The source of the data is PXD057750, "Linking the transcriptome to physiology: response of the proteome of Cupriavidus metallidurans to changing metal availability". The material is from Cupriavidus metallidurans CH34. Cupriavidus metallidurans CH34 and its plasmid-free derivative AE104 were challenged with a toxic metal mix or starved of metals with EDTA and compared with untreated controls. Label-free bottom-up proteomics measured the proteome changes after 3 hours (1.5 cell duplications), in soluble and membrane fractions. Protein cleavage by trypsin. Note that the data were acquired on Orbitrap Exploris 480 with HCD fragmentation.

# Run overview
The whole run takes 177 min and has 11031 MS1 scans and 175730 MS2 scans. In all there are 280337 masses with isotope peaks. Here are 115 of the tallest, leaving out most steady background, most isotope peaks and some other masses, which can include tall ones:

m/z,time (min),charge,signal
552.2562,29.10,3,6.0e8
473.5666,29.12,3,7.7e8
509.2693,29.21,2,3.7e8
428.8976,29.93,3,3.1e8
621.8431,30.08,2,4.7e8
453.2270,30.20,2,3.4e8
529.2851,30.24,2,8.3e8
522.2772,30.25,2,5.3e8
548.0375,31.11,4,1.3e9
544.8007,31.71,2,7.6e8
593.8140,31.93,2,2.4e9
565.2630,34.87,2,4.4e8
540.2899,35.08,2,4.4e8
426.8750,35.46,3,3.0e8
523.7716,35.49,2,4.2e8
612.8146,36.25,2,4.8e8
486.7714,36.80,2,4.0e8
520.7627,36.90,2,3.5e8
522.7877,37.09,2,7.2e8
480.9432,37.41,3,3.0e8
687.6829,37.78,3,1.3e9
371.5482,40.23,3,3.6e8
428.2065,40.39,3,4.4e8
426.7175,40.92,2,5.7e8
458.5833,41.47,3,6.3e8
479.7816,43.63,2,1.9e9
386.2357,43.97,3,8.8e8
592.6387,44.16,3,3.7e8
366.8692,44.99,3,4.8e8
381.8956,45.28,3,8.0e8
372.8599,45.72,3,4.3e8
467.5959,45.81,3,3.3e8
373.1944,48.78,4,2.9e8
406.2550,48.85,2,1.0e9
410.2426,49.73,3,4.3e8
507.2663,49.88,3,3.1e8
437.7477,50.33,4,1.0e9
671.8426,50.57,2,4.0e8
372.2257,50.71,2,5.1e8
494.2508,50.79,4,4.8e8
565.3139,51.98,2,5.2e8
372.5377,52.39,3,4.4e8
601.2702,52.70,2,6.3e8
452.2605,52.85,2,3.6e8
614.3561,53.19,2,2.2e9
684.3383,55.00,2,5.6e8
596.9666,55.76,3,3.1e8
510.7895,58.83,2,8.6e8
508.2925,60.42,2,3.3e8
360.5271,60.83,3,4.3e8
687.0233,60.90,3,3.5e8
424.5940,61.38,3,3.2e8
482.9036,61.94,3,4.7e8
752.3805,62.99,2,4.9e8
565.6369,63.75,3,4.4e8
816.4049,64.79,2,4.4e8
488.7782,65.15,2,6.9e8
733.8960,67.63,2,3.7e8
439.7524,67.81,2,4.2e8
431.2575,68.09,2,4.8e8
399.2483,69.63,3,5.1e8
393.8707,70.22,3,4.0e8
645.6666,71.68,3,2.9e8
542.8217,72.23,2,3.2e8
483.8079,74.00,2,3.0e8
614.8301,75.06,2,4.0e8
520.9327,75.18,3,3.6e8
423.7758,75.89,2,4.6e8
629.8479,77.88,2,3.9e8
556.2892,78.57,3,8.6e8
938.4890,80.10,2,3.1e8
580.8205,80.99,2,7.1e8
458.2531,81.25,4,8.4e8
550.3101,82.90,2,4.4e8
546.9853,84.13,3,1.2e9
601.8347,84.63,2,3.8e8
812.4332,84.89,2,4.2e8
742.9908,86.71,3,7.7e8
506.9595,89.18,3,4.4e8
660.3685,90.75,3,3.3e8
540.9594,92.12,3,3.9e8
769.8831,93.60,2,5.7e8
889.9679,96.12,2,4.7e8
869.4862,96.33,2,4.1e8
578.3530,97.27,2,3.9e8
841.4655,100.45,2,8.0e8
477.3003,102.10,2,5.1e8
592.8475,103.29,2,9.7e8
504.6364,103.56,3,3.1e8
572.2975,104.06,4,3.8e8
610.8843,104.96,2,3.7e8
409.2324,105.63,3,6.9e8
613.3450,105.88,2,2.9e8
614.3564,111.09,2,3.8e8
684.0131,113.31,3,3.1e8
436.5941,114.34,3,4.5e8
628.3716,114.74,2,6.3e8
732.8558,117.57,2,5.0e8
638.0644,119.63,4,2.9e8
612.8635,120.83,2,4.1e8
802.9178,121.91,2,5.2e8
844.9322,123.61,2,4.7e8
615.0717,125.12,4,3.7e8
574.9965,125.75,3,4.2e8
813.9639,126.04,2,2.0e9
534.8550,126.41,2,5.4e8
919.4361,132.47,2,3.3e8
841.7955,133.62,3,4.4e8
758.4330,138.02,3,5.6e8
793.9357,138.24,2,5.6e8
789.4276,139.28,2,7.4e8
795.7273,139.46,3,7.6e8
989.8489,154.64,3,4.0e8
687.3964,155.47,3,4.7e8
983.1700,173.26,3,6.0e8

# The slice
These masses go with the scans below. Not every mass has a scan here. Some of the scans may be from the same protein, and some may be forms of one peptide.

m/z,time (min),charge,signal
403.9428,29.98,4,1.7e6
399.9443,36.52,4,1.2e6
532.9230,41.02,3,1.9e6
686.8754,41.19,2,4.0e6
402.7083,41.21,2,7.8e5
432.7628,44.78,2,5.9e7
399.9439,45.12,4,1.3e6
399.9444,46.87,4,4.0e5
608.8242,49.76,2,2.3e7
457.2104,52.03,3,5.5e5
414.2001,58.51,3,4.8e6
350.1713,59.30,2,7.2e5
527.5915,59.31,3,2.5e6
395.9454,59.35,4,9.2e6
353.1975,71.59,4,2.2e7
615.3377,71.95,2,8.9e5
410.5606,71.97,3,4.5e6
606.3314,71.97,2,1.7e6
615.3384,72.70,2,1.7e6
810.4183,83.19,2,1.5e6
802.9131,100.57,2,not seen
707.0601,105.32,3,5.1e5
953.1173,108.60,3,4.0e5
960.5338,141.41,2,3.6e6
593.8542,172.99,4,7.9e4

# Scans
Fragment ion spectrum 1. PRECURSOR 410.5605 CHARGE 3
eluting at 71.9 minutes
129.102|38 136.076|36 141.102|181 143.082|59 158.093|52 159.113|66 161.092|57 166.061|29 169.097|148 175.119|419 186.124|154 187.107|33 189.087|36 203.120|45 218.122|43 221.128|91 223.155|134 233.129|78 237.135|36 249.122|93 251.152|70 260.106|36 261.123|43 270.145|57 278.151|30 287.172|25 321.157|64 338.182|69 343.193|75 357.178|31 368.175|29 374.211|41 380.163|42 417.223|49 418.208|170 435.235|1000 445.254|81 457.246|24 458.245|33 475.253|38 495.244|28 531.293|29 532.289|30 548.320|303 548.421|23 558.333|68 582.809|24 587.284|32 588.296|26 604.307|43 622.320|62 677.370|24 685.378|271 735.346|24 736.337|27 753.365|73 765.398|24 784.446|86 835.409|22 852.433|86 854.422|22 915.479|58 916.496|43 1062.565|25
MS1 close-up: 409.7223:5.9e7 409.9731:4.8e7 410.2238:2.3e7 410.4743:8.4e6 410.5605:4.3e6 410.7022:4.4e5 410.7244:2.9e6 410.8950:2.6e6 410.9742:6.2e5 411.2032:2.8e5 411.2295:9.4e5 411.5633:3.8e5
Putative peptide: EIMQVALAQAR, probability 90%
Fragment ions:
175.119 y1
374.211 y3
445.254 y4
558.333 y5
158.093 y1-NH3

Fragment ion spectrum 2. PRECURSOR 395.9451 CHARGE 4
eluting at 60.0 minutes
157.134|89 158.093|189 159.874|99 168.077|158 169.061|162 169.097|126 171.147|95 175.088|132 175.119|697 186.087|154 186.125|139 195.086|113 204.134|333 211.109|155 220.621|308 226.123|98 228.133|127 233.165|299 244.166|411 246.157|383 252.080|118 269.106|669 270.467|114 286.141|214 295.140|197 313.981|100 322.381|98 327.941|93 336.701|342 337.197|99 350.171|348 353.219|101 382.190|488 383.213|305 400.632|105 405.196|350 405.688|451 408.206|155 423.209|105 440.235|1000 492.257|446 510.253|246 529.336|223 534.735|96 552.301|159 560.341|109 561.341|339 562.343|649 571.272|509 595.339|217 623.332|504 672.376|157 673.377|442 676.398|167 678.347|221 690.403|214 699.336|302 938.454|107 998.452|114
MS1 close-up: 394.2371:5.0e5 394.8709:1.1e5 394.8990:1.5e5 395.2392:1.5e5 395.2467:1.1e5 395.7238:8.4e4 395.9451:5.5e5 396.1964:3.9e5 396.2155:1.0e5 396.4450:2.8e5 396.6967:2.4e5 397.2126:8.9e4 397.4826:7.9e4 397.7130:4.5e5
Putative peptide: MHILGAMQGAMGHAR, probability 99%
Fragment ions:
175.119 y1
246.157 y2
383.213 y3
440.235 y4
220.621 y4++
571.272 y5
286.141 y5++
699.336 y7
350.171 y7++
269.106 b2
382.190 b3
552.301 b5
623.332 b6
158.093 y1-NH3
423.209 y4-NH3
405.688 y8-NH3++
595.339 a6
186.087 internal QG
195.086 internal GH

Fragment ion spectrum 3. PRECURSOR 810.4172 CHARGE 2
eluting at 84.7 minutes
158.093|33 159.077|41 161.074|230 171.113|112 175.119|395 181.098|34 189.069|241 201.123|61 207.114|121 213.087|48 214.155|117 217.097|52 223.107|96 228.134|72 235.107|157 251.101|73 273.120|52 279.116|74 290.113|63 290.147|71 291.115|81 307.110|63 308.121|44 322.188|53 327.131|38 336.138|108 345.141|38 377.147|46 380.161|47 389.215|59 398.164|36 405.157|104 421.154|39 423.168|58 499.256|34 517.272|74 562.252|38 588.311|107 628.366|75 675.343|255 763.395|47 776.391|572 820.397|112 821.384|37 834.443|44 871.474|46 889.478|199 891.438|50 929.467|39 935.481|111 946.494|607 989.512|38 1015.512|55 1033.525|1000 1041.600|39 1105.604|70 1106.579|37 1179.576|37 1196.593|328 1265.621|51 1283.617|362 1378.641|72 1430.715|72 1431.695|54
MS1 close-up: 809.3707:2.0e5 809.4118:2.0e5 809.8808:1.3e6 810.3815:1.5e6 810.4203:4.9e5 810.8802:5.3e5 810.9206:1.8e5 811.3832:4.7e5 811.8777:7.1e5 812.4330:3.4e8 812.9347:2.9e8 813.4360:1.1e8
Putative peptide: VAGTDAGITALQM(+15.99)DIK, probability 90%
Fragment ions:
763.395 y6
834.443 y7
935.481 y8
1105.604 y10
171.113 b2
228.134 b3
1041.600 y10-CH4SO
1431.695 y14-H2O
Another precursor seems to contribute: GMFSYSGLTSAQVDR/2 at m/z 809.88, with y1 175.119, b2 189.069, y2 290.147, b3 336.138, y3 389.215, b4 423.168, y4 517.272, y5 588.311, y6 675.343, y7 776.391, y8 889.478, y9 946.494, y10 1033.525, y11 1196.593, y12 1283.617

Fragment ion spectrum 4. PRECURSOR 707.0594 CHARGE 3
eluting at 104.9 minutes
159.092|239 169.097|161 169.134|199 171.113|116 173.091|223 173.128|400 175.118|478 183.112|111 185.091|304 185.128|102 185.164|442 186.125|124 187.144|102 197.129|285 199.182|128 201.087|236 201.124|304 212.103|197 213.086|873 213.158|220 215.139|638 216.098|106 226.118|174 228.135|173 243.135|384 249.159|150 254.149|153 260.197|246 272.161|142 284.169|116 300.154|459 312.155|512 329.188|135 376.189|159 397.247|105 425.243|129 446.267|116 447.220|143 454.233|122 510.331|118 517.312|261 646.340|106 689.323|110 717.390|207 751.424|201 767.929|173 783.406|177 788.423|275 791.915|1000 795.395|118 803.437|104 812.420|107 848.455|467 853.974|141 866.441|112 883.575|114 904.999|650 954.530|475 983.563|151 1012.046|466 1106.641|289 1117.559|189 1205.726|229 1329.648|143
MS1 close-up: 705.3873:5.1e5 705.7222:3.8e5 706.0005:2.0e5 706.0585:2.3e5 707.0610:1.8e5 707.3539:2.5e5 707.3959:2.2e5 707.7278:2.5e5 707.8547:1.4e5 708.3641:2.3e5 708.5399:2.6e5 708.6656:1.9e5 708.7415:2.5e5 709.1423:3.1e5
Putative peptide: IEGITAEAEVGK(+57.02)IYAGTVLK, probability 35%; else other, probability 65%
Fragment ions:
260.197 y2
751.424 y7
1106.641 y10
1205.726 y11
767.929 y14++
803.437 y15++
853.974 y16++
243.135 b2
300.154 b3
215.139 a2
272.161 a3

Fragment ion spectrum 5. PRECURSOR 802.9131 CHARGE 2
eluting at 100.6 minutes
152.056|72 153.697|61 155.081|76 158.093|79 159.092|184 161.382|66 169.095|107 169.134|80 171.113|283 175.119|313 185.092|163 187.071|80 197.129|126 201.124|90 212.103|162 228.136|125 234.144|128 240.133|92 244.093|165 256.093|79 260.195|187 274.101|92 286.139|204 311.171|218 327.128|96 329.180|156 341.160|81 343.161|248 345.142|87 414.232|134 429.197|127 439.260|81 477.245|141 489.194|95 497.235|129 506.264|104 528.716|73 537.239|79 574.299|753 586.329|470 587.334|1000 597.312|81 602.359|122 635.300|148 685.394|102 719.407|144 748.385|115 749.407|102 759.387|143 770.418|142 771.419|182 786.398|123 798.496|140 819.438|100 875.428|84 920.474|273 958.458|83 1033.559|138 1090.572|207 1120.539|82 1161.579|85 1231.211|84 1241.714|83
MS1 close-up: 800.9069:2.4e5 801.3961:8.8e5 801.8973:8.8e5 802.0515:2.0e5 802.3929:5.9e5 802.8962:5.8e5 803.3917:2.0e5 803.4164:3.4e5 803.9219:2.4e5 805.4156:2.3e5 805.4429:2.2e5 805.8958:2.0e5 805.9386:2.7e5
Against scan 3, the neutral mass is about 15.01 Da lighter. The peaks in common include scan 3's b2 and b3. Moved by the same mass: scan 3's y6 to 748.385, y7 to 819.438, y8 to 920.474, y10 to 1090.572.
Putative peptide: VAGTDAGITALQ(+0.98)MDIK, probability 99%
Fragment ions:
260.195 y2
506.264 y4
635.300 y5
748.385 y6
819.438 y7
920.474 y8
1033.559 y9
1090.572 y10
171.113 b2
228.136 b3
329.180 b4
786.398 b9
311.171 b4-H2O
497.235 b6-H2O
244.093 internal DAG
256.093 internal GTD-H2O
274.101 internal GTD
345.142 internal AGTD

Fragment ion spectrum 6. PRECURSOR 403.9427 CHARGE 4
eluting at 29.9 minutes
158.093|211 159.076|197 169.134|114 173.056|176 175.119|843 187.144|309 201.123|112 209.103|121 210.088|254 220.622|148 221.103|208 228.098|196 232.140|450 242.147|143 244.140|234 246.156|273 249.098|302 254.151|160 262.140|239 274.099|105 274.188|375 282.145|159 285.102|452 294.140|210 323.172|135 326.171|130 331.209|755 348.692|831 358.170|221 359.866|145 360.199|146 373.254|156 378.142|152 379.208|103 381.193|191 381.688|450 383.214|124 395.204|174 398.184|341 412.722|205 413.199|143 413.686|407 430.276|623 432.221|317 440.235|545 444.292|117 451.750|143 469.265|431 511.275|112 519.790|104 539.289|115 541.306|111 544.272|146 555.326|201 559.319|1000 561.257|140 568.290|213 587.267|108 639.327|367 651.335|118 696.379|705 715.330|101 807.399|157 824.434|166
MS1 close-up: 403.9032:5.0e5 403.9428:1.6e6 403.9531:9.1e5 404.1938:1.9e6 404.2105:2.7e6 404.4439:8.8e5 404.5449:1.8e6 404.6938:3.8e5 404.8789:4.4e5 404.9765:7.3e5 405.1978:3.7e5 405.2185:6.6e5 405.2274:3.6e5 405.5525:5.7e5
Compared with scan 2, this peptide measures about 31.99 Da heavier. Recurring here: that scan's y1, y2, y3, y4 and y4++.
Putative peptide: M(+15.99)HILGAMQGAM(+15.99)GHAR, probability 99%
Fragment ions:
175.119 y1
246.156 y2
383.214 y3
440.235 y4
220.622 y4++
587.267 y5
294.140 y5++
715.330 y7
358.170 y7++
285.102 b2
398.184 b3
511.275 b4
568.290 b5
639.327 b6
158.093 y1-NH3
262.140 y5-CH4SO++
651.335 y7-CH4SO
326.171 y7-CH4SO++
413.686 y8-NH3++
221.103 b2-CH4SO
242.147 internal LGA

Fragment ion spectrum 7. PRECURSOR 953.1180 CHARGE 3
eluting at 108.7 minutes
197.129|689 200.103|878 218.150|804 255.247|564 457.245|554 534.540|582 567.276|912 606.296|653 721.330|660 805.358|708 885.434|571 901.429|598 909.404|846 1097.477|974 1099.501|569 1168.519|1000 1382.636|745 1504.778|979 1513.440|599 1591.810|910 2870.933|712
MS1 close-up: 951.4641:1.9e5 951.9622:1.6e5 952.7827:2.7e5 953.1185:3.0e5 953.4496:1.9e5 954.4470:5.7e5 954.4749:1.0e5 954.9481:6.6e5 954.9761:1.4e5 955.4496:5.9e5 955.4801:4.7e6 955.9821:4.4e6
Putative peptide: ETGTTIDIQEDGTITIASTSTDGMAEAK via the M+1 peak, probability 90%
Fragment ions:
218.150 y2
606.296 y6
721.330 y7
909.404 y9
1097.477 y11
1168.519 y12
1382.636 y14

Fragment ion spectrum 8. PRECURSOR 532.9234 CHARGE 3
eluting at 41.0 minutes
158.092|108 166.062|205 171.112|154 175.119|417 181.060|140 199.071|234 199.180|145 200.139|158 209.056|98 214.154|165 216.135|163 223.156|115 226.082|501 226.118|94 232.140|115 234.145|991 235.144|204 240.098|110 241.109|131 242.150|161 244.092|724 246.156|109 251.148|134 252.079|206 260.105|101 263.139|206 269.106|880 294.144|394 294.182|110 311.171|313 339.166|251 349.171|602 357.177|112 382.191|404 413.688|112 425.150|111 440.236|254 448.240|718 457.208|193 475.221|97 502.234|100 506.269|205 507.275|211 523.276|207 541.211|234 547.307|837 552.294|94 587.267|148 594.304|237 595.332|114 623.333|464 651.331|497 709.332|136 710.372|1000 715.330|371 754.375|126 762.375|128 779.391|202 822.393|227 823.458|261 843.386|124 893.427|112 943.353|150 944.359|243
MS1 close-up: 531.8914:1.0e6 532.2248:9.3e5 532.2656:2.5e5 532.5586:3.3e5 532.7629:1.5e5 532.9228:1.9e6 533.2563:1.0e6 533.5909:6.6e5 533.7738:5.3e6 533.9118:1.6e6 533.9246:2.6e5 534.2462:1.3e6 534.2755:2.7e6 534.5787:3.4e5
Compared with scan 6, this peptide measures about 15.99 Da lighter. The peaks in common include that scan's y1, y2, y4, y5 and y7. Moved by the same mass: scan 6's b2 to 269.106, b3 to 382.191, b5 to 552.294, b6 to 623.333.
Putative peptide: MHILGAMQGAM(+15.99)GHAR, probability 99%
Fragment ions:
175.119 y1
246.156 y2
440.236 y4
587.267 y5
715.330 y7
843.386 y8
269.106 b2
382.191 b3
552.294 b5
623.333 b6
754.375 b7
158.092 y1-NH3
523.276 y5-CH4SO
651.331 y7-CH4SO
779.391 y8-CH4SO
413.688 y8-NH3++
241.109 a2
242.150 internal LGA
260.105 internal GAM
Another precursor seems to contribute: ENIYVVDSK/2 at m/z 533.77, with y2 234.145, b2 244.092, y3 349.171, b3 357.177, y4 448.240, y5 547.307, y6 710.372, y7 823.458

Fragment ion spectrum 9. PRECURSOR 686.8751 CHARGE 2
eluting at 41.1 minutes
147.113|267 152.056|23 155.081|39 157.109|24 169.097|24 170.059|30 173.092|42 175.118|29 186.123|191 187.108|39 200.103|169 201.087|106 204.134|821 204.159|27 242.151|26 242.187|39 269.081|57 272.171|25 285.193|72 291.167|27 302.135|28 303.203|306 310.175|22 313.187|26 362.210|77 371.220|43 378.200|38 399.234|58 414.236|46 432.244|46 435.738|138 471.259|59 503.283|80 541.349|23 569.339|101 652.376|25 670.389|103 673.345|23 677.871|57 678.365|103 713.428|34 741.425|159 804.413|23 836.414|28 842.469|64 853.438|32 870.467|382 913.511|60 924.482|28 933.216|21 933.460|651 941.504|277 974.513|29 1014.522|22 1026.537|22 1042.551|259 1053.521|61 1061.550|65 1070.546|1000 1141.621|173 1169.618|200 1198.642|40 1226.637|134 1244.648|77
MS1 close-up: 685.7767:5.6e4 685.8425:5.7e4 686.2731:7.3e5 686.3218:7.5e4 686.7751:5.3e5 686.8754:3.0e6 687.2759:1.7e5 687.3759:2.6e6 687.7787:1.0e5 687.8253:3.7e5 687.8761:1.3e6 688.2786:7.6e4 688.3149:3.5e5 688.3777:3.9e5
Putative peptide: RIEGITAEAEVGK, probability 99%
Fragment ions:
147.113 y1
204.134 y2
303.203 y3
432.244 y4
503.283 y5
804.413 y8
974.513 y10
399.234 b3
569.339 b5
670.389 b6
741.425 b7
371.220 b7++
870.467 b8
435.738 b8++
941.504 b9
471.259 b9++
1070.546 b10
1169.618 b11
1226.637 b12
186.123 y2-H2O
187.108 y2-NH3
285.193 y3-H2O
414.236 y4-H2O
1198.642 y12-H2O
652.376 b6-H2O
362.210 b7-H2O++
853.438 b8-NH3
924.482 b9-NH3
1053.521 b10-NH3
541.349 a5
713.428 a7
842.469 a8
913.511 a9
1042.551 a10
1141.621 a11
677.871 parent-H2O++
678.365 parent-NH3++
155.081 internal TA-H2O
173.092 internal TA
201.087 internal AE
302.135 internal TAE

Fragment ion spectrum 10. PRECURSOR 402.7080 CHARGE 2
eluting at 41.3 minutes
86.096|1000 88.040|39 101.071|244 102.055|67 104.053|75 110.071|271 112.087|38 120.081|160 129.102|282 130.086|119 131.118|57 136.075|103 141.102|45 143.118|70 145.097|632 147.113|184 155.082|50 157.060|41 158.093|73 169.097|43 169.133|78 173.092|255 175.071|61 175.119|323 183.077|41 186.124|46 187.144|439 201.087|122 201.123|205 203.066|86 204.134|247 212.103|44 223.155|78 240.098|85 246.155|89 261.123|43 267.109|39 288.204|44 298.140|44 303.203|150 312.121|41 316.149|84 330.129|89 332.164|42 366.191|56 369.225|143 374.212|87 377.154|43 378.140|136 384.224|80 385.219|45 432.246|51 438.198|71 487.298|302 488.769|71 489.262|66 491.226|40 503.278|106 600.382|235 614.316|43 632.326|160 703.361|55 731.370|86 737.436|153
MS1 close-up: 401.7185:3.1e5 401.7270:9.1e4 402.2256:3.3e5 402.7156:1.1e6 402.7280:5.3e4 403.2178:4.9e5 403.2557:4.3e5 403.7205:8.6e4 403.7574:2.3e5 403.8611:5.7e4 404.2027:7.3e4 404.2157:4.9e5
Against scan 9, this peptide measures about 568.33 Da lighter. The two peak together, so the shorter may have broken off the longer in the ion source. Shared peaks include that scan's y1, y2, y3, y4 and y5. Shifted by that mass: scan 9's b7 to 173.092 (b2 here).
Putative peptide: TAEAEVGK, probability 99%
Fragment ions:
147.113 y1
204.134 y2
303.203 y3
432.246 y4
503.278 y5
632.326 y6
703.361 y7
173.092 b2
129.102 y1-H2O
130.086 y1-NH3
186.124 y2-H2O
614.316 y6-H2O
155.082 b2-H2O
145.097 a2
312.121 internal EAE-H2O
330.129 internal EAE
102.055 Imm-E

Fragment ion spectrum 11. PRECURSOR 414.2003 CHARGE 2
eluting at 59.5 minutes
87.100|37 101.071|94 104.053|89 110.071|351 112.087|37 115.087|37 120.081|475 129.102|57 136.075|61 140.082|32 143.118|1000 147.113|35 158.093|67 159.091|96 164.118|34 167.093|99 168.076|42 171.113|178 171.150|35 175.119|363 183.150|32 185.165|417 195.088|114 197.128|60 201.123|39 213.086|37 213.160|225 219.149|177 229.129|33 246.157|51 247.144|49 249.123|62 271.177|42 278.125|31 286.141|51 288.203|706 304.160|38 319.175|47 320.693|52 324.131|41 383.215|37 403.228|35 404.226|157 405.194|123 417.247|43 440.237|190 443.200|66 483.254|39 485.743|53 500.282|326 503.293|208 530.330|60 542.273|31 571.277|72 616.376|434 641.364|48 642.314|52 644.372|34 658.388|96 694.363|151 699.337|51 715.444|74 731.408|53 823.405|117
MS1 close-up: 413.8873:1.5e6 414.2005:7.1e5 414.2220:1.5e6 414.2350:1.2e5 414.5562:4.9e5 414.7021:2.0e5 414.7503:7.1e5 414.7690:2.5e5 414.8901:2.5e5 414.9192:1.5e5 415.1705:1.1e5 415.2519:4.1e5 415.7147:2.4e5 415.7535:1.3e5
Relative to scan 2, the neutral mass is about 753.37 Da lighter. The peaks in common include that scan's y1, y2, y3, y4, y5, y5++ and y7.
Putative peptide: QGAMGHAR, probability 98%
Fragment ions:
175.119 y1
246.157 y2
383.215 y3
440.237 y4
571.277 y5
286.141 y5++
642.314 y6
699.337 y7
168.076 b2-H2O
101.071 a1
158.093 a2
229.129 a3
405.194 parent-H2O++
104.053 Imm-M
110.071 Imm-H
112.087 Imm-R-NH3

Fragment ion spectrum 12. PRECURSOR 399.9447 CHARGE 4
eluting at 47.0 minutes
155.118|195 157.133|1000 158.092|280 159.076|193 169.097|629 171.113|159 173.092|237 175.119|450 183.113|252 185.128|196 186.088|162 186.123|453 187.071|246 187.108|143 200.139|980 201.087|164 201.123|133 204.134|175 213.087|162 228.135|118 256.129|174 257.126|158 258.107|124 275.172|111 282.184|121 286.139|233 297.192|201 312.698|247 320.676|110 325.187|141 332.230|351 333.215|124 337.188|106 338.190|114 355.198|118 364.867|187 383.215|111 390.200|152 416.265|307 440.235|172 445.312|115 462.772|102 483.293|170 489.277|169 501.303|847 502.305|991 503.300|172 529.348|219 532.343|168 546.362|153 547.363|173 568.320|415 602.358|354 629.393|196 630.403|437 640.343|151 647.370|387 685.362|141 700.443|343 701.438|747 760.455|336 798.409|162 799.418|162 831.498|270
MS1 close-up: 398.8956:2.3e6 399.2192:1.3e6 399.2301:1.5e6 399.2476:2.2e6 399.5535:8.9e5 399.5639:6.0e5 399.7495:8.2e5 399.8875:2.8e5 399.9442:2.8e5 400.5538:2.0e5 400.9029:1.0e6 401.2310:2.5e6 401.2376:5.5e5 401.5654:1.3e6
Against scan 6, the neutral mass is about 15.99 Da lighter. The peaks in common include scan 6's y1, y3 and y4. Moved by the same mass, divided by the ion's charge: that scan's y5++ to 286.139.
Putative peptide: MHILGAM(+15.99)QGAMGHAR, probability 55%; else MHILGAMQGAM(+15.99)GHAR, probability 20%; else M(+15.99)HILGAMQGAMGHAR, probability 15%
The fragments leave the site open.
Fragment ions (top candidate):
175.119 y1
383.215 y3
440.235 y4
286.139 y5++
158.092 y1-NH3
Another precursor seems to contribute: NIGISAHIDAGK/3 at m/z 399.22, with y2 204.134, b2 228.135, y3 275.172, y4 390.200, y6 640.343, y8 798.409

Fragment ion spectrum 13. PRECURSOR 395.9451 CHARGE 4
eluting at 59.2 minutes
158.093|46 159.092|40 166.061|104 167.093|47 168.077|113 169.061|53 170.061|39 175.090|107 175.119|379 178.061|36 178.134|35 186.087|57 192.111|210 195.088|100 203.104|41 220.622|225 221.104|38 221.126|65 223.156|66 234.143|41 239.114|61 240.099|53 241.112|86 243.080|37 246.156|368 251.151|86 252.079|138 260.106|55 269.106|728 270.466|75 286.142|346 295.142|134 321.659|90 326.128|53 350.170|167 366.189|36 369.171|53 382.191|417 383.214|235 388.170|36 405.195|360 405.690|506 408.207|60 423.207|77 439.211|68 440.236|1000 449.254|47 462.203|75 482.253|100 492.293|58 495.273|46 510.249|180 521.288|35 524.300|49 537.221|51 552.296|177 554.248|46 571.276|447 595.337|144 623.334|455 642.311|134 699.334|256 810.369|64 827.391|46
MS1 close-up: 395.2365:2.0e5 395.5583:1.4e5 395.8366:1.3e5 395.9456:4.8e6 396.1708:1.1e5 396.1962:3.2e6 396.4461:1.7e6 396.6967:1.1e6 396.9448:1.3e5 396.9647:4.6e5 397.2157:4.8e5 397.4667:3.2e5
The same precursor as scan 2. Shared peaks include that scan's y2, y3, y4, y4++, y5, y5++, y7 and y7++.
Putative peptide: MHILGAMQGAMGHAR, probability 99%
Fragment ions:
175.119 y1
246.156 y2
383.214 y3
192.111 y3++
440.236 y4
220.622 y4++
571.276 y5
286.142 y5++
642.311 y6
321.659 y6++
699.334 y7
350.170 y7++
827.391 y8
269.106 b2
382.191 b3
495.273 b4
552.296 b5
623.334 b6
158.093 y1-NH3
366.189 y3-NH3
423.207 y4-NH3
554.248 y5-NH3
810.369 y8-NH3
405.690 y8-NH3++
241.112 a2
524.300 a5
595.337 a6
167.093 internal GH-CO
186.087 internal QG
195.088 internal GH
223.156 internal HI-CO
251.151 internal HI
260.106 internal MQ
326.128 internal MGH

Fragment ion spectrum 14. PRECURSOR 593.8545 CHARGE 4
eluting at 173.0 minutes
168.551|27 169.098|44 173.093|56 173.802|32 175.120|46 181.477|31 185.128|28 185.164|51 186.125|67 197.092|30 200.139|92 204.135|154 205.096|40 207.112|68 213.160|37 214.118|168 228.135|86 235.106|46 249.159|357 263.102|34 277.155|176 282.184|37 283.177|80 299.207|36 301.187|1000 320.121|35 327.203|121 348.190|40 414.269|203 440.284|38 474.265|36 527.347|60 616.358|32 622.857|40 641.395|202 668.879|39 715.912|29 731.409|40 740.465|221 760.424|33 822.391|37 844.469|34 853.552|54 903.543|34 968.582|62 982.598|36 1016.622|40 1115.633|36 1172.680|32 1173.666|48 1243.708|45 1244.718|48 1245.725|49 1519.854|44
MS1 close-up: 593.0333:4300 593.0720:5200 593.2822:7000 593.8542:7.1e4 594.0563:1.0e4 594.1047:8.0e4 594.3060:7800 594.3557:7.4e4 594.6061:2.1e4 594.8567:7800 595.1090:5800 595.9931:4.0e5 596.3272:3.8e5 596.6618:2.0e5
Putative peptide: IYAGTVLK(+57.02)LLDFGAIVNILPGK, probability 70%; else other, probability 30%
Fragment ions:
204.135 y2
301.187 y3
414.269 y4
527.347 y5
641.395 y6
740.465 y7
853.552 y8
1243.708 y12
277.155 b2
348.190 b3
903.543 b8
1016.622 b9
1244.718 b11
622.857 b11++
1519.854 b14
760.424 b14++
186.125 y2-H2O
283.177 y3-H2O
715.912 b13-H2O++
249.159 a2
185.128 internal AI
185.164 internal VL-CO
200.139 internal NI-CO
205.096 internal FG
207.112 internal YA-CO
213.160 internal VL
214.118 internal VN
228.135 internal NI
235.106 internal YA
263.102 internal DF
299.207 internal LK(+57.02)
320.121 internal DFG
327.203 internal IVN
440.284 internal IVNI
1245.725 b11 M+1

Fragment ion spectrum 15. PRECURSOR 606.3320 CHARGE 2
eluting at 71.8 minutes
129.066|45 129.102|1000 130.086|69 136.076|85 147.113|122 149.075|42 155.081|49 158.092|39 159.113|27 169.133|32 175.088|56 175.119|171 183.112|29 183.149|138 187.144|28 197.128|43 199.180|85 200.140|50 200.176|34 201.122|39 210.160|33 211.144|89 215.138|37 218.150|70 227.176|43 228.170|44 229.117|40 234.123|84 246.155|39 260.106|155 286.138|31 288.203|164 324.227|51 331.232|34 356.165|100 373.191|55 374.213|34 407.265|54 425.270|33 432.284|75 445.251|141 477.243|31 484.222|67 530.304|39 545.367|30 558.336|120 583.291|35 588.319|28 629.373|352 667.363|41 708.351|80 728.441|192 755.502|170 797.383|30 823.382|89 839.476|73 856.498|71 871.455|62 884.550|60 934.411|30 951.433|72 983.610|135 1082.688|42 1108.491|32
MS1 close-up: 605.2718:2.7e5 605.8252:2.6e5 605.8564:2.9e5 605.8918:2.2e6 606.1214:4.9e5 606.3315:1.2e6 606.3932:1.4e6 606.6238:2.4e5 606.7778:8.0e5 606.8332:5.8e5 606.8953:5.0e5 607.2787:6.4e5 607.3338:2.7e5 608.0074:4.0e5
Against scan 1, the neutral mass is about 18.01 Da lighter. Recurring here: scan 1's y1, y3, y4 and y5.
Putative peptide: (-18.01)-EIMQVALAQAR, probability 75%; else other, probability 25%
Fragment ions:
175.119 y1
246.155 y2
374.213 y3
445.251 y4
558.336 y5
629.373 y6
728.441 y7
856.498 y8
356.165 b3
484.222 b4
583.291 b5
158.092 y1-NH3
839.476 y8-NH3
197.128 a2
373.191 internal IMQ

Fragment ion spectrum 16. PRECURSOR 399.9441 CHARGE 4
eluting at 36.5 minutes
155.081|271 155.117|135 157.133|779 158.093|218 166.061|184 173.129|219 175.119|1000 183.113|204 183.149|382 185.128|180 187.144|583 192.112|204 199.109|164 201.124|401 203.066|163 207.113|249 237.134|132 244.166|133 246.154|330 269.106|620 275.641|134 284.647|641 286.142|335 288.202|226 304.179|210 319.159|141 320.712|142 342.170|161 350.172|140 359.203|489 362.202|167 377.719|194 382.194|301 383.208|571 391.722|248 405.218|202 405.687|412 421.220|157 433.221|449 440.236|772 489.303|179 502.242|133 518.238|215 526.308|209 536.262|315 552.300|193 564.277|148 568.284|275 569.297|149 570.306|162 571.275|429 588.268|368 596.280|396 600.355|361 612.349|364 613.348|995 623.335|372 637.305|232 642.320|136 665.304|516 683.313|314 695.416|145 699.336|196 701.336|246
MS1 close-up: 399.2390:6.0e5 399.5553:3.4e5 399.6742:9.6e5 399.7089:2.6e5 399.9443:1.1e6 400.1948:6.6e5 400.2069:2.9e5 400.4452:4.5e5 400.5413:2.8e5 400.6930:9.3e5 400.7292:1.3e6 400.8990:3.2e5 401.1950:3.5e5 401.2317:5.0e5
Same neutral mass as scan 8, at another charge, but 5 min earlier. A modification may sit on another residue here, which would move the fragments between the two sites. Recurring here: that scan's b2, b3, b5, b6, y1, y2 and y4.
Putative peptide: MHILGAM(+15.99)QGAMGHAR, probability 99%
Fragment ions:
175.119 y1
246.154 y2
383.208 y3
192.112 y3++
440.236 y4
571.275 y5
286.142 y5++
642.320 y6
699.336 y7
350.172 y7++
269.106 b2
382.194 b3
552.300 b5
623.335 b6
158.093 y1-NH3
405.687 y8-NH3++

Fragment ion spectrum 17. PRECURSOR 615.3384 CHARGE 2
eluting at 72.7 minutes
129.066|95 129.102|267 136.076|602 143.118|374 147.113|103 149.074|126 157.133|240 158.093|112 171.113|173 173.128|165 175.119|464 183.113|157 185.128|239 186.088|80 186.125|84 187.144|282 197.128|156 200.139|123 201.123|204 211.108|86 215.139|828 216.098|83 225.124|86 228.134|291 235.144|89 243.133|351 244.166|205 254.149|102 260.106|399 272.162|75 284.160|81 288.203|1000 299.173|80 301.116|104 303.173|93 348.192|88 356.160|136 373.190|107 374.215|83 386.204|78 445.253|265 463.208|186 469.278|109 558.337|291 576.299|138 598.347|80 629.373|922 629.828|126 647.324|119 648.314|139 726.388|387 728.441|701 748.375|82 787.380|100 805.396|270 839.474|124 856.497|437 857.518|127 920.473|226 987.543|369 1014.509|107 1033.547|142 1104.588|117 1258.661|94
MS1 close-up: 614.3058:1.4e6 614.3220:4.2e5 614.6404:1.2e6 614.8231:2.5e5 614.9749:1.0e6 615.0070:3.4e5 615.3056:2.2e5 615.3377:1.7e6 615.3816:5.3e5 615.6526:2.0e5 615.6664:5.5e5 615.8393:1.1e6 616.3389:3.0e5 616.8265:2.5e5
Same neutral mass as scan 1, at another charge. Recurring here: scan 1's y1, y3, y4 and y5.
Putative peptide: EIMQVALAQAR, probability 99%
Fragment ions:
175.119 y1
374.215 y3
445.253 y4
558.337 y5
629.373 y6
728.441 y7
856.497 y8
987.543 y9
243.133 b2
158.093 y1-NH3
839.474 y8-NH3
225.124 b2-H2O
356.160 b3-H2O
215.139 a2
299.173 internal QVA
373.190 internal IMQ

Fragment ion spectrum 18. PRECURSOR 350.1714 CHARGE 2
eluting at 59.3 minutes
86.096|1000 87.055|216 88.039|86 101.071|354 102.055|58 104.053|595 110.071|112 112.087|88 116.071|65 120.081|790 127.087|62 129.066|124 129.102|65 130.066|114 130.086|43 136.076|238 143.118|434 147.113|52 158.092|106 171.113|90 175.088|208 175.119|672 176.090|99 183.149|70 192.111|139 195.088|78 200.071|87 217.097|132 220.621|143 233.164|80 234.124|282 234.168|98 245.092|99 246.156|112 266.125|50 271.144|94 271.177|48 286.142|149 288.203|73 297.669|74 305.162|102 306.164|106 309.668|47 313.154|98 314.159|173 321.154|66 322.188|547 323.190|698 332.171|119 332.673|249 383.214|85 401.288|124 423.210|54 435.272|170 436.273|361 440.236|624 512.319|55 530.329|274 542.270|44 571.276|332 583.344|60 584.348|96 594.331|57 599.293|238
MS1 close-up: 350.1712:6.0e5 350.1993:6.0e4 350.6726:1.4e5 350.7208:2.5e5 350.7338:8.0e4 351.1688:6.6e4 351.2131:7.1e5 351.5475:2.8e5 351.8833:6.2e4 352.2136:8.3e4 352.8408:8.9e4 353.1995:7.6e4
Compared with scan 11, this peptide measures about 128.06 Da lighter. The peaks in common include scan 11's y1, y2, y3, y4, y5 and y5++.
Putative peptide: GAMGHAR, probability 98%
Fragment ions:
175.119 y1
246.156 y2
383.214 y3
440.236 y4
220.621 y4++
571.276 y5
286.142 y5++
129.066 b2
158.092 y1-NH3
423.210 y4-NH3
101.071 a2
266.125 internal GHA
104.053 Imm-M
110.071 Imm-H
112.087 Imm-R-NH3

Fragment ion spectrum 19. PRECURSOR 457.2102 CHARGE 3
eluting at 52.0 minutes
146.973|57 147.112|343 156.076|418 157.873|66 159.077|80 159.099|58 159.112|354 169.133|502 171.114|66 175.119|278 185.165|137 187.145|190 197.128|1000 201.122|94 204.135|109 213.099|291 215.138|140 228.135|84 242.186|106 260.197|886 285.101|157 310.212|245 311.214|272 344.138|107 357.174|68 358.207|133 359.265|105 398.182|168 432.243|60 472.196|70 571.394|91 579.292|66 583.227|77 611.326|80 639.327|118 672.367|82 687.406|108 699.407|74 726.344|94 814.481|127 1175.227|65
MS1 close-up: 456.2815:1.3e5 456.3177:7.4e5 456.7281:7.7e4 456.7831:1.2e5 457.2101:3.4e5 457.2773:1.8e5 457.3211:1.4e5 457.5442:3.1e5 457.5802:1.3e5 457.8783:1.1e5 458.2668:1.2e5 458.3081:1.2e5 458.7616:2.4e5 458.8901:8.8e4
Against scan 16, the neutral mass is about 227.14 Da lighter. Shifted by that mass: that scan's y4 to 213.099 (y2 here), y5 to 344.138 (y3 here), y7 to 472.196 (y5 here).
Putative peptide: M(+15.99)HILGAMQGAMGH, probability 90%; else MH(+15.99)ILGAMQGAMGH, probability 5%
The fragments leave the site open.
Fragment ions (top candidate):
156.076 y1
213.099 y2
344.138 y3
472.196 y5
285.101 b2
398.182 b3
639.327 b6
583.227 y6-NH3

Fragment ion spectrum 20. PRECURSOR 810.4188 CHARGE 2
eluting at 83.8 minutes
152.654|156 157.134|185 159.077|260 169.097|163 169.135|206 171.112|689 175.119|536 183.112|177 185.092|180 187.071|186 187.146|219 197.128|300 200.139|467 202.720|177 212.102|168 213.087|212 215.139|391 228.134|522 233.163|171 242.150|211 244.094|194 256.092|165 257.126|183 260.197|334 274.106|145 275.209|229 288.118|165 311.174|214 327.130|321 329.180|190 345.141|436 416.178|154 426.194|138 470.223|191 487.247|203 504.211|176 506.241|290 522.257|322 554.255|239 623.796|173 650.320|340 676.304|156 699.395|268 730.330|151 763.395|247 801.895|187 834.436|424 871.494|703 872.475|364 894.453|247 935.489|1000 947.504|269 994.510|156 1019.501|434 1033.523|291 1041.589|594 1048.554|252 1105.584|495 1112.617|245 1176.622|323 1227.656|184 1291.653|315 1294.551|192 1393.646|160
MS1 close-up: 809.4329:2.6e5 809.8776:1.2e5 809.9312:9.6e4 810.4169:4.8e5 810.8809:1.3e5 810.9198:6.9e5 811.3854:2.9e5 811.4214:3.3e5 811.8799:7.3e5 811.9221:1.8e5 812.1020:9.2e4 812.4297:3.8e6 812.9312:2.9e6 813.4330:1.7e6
The same precursor as scan 3. Recurring here: scan 3's b2, b3, y6, y7, y8 and y10.
Putative peptide: VAGTDAGITALQM(+15.99)DIK, probability 99%
Fragment ions:
260.197 y2
522.257 y4
650.320 y5
763.395 y6
834.436 y7
935.489 y8
1048.554 y9
1105.584 y10
1176.622 y11
1291.653 y12
171.112 b2
228.134 b3
329.180 b4
1041.589 y10-CH4SO
1227.656 y12-CH4SO
311.174 b4-H2O
426.194 b5-H2O
554.255 b7-H2O
200.139 a3
801.895 parent-NH3++
242.150 internal AGI
244.094 internal DAG
288.118 internal TDA
345.141 internal AGTD
504.211 internal LQM(+15.99)D

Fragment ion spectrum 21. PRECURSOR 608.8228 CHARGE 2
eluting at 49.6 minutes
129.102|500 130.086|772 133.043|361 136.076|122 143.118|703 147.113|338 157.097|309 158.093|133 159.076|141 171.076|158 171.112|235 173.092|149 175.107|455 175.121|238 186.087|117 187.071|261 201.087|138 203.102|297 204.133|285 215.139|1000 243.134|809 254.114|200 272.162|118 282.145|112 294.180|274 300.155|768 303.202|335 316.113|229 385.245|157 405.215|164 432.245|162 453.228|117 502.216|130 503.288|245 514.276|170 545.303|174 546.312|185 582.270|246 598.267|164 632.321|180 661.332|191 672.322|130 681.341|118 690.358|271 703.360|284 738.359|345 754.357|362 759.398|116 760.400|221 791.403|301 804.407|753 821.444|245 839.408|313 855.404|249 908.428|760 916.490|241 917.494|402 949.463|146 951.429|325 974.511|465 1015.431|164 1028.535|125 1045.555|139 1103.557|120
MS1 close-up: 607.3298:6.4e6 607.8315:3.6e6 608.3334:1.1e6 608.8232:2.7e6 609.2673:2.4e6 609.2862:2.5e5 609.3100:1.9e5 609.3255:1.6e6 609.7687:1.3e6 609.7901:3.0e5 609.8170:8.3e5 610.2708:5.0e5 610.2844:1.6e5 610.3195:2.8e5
Compared with scan 9, this peptide measures about 156.10 Da lighter. Recurring here: that scan's y1, y2, y3, y4, y8 and y10. Moved by the same mass: scan 9's b3 to 243.134 (b2 here).
Putative peptide: IEGITAEAEVGK, probability 99%
Fragment ions:
147.113 y1
204.133 y2
303.202 y3
432.245 y4
632.321 y6
703.360 y7
804.407 y8
917.494 y9
974.511 y10
1103.557 y11
243.134 b2
300.155 b3
129.102 y1-H2O
130.086 y1-NH3
282.145 b3-H2O
215.139 a2
272.162 a3
Another precursor seems to contribute: TTC(+57.02)TGVEM(+15.99)FR/2 at m/z 609.27, with b2 203.102, y4 598.267, y6 754.357, y7 855.404, y8 1015.431

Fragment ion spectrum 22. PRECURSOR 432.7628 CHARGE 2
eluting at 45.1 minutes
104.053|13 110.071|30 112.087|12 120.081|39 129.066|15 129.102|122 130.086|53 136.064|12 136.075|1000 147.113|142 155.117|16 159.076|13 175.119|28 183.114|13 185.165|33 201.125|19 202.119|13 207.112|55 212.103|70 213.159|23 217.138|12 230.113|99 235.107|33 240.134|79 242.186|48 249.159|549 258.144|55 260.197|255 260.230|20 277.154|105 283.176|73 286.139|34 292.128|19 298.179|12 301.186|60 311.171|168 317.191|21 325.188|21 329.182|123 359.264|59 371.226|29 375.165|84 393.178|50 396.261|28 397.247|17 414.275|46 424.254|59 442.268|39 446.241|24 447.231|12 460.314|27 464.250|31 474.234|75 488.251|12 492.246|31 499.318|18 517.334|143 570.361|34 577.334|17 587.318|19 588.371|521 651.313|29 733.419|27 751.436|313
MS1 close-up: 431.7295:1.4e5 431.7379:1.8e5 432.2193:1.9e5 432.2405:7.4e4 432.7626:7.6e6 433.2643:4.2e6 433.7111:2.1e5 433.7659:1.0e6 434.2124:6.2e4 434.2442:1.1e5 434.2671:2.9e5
Putative peptide: IYAGTVLK, probability 99%
Fragment ions:
147.113 y1
260.197 y2
359.264 y3
460.314 y4
517.334 y5
588.371 y6
751.436 y7
277.154 b2
129.102 y1-H2O
130.086 y1-NH3
242.186 y2-H2O
499.318 y5-H2O
570.361 y6-H2O
733.419 y7-H2O
488.251 b5-H2O
587.318 b6-H2O
249.159 a2
424.254 parent-NH3++
129.066 internal AG
159.076 internal GT
183.114 internal TV-H2O
185.165 internal VL-CO
201.125 internal TV
207.112 internal YA-CO
212.103 internal AGT-H2O
213.159 internal VL
230.113 internal AGT
235.107 internal YA
240.134 internal GTV-H2O
258.144 internal GTV
292.128 internal YAG
329.182 internal AGTV
371.226 internal GTVL
393.178 internal YAGT
136.075 Imm-Y

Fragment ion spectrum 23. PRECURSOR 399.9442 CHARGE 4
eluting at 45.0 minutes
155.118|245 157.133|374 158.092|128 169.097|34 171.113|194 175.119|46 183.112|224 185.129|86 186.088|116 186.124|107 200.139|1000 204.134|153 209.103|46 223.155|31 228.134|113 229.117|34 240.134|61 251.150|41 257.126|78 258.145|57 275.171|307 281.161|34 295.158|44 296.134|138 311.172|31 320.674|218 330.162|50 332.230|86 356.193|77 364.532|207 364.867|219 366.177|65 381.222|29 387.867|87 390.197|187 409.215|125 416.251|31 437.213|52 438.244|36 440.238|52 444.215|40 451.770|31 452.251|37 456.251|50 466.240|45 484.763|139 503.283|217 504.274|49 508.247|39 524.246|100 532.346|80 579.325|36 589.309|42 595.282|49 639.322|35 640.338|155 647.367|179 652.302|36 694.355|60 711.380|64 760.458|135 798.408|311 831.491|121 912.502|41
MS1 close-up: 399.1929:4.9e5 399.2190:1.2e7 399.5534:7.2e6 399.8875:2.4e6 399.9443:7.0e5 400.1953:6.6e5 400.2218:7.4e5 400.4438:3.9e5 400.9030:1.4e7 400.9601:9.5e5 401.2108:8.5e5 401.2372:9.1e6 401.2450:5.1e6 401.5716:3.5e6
Putative peptide: MHILGAMQGAM(+15.99)GHAR, probability 15%; else MHILGAM(+15.99)QGAMGHAR, probability 15%; else M(+15.99)HILGAMQGAMGHAR, probability 15%; else other, probability 55%
The fragments leave the site open.
Fragment ions (top candidate):
175.119 y1
440.238 y4
158.092 y1-NH3

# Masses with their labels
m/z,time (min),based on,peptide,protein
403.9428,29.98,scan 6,M(+15.99)HILGAMQGAM(+15.99)GHAR,pnp
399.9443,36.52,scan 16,MHILGAM(+15.99)QGAMGHAR,pnp
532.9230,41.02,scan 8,MHILGAMQGAM(+15.99)GHAR,pnp
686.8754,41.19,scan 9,RIEGITAEAEVGK,pnp
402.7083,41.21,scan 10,TAEAEVGK,pnp
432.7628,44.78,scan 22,IYAGTVLK,pnp
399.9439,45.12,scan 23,MHILGAMQGAM(+15.99)GHAR (only a guess),"pnp, if the peptide is right"
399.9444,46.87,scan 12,MHILGAM(+15.99)QGAMGHAR (site uncertain),pnp
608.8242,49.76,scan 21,IEGITAEAEVGK,pnp
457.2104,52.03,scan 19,M(+15.99)HILGAMQGAMGH (site uncertain),pnp
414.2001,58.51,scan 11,QGAMGHAR,pnp
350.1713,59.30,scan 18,GAMGHAR,pnp
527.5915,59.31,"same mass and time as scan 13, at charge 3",MHILGAMQGAMGHAR,pnp
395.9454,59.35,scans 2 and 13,MHILGAMQGAMGHAR,pnp
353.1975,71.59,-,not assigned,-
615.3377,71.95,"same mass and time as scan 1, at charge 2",EIMQVALAQAR,pnp
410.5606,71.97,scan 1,EIMQVALAQAR,pnp
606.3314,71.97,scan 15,(-18.01)-EIMQVALAQAR (uncertain),"pnp, if the peptide is right"
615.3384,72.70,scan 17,EIMQVALAQAR,pnp
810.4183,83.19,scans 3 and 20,VAGTDAGITALQM(+15.99)DIK,pnp
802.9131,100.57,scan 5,VAGTDAGITALQ(+0.98)MDIK,pnp
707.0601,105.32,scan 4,IEGITAEAEVGK(+57.02)IYAGTVLK (only a guess),"pnp, if the peptide is right"
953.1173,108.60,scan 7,ETGTTIDIQEDGTITIASTSTDGMAEAK via the M+1 peak,pnp
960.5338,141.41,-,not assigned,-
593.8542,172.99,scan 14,IYAGTVLK(+57.02)LLDFGAIVNILPGK (uncertain),"pnp, if the peptide is right"

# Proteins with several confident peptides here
- Scans 1, 2, 3, 5, 6, 7, 8, 9, 10, 11, 12, 13, 16, 17, 18, 19, 20, 21 and 22: 11 peptides of Polyribonucleotide nucleotidyltransferase (pnp, Q1LPW7). These scans cover residues 497-512, 519-529, 533-547, 584-611 and 613-633 of its 725 residues. Scans 4, 14, 15 and 23 may belong here too.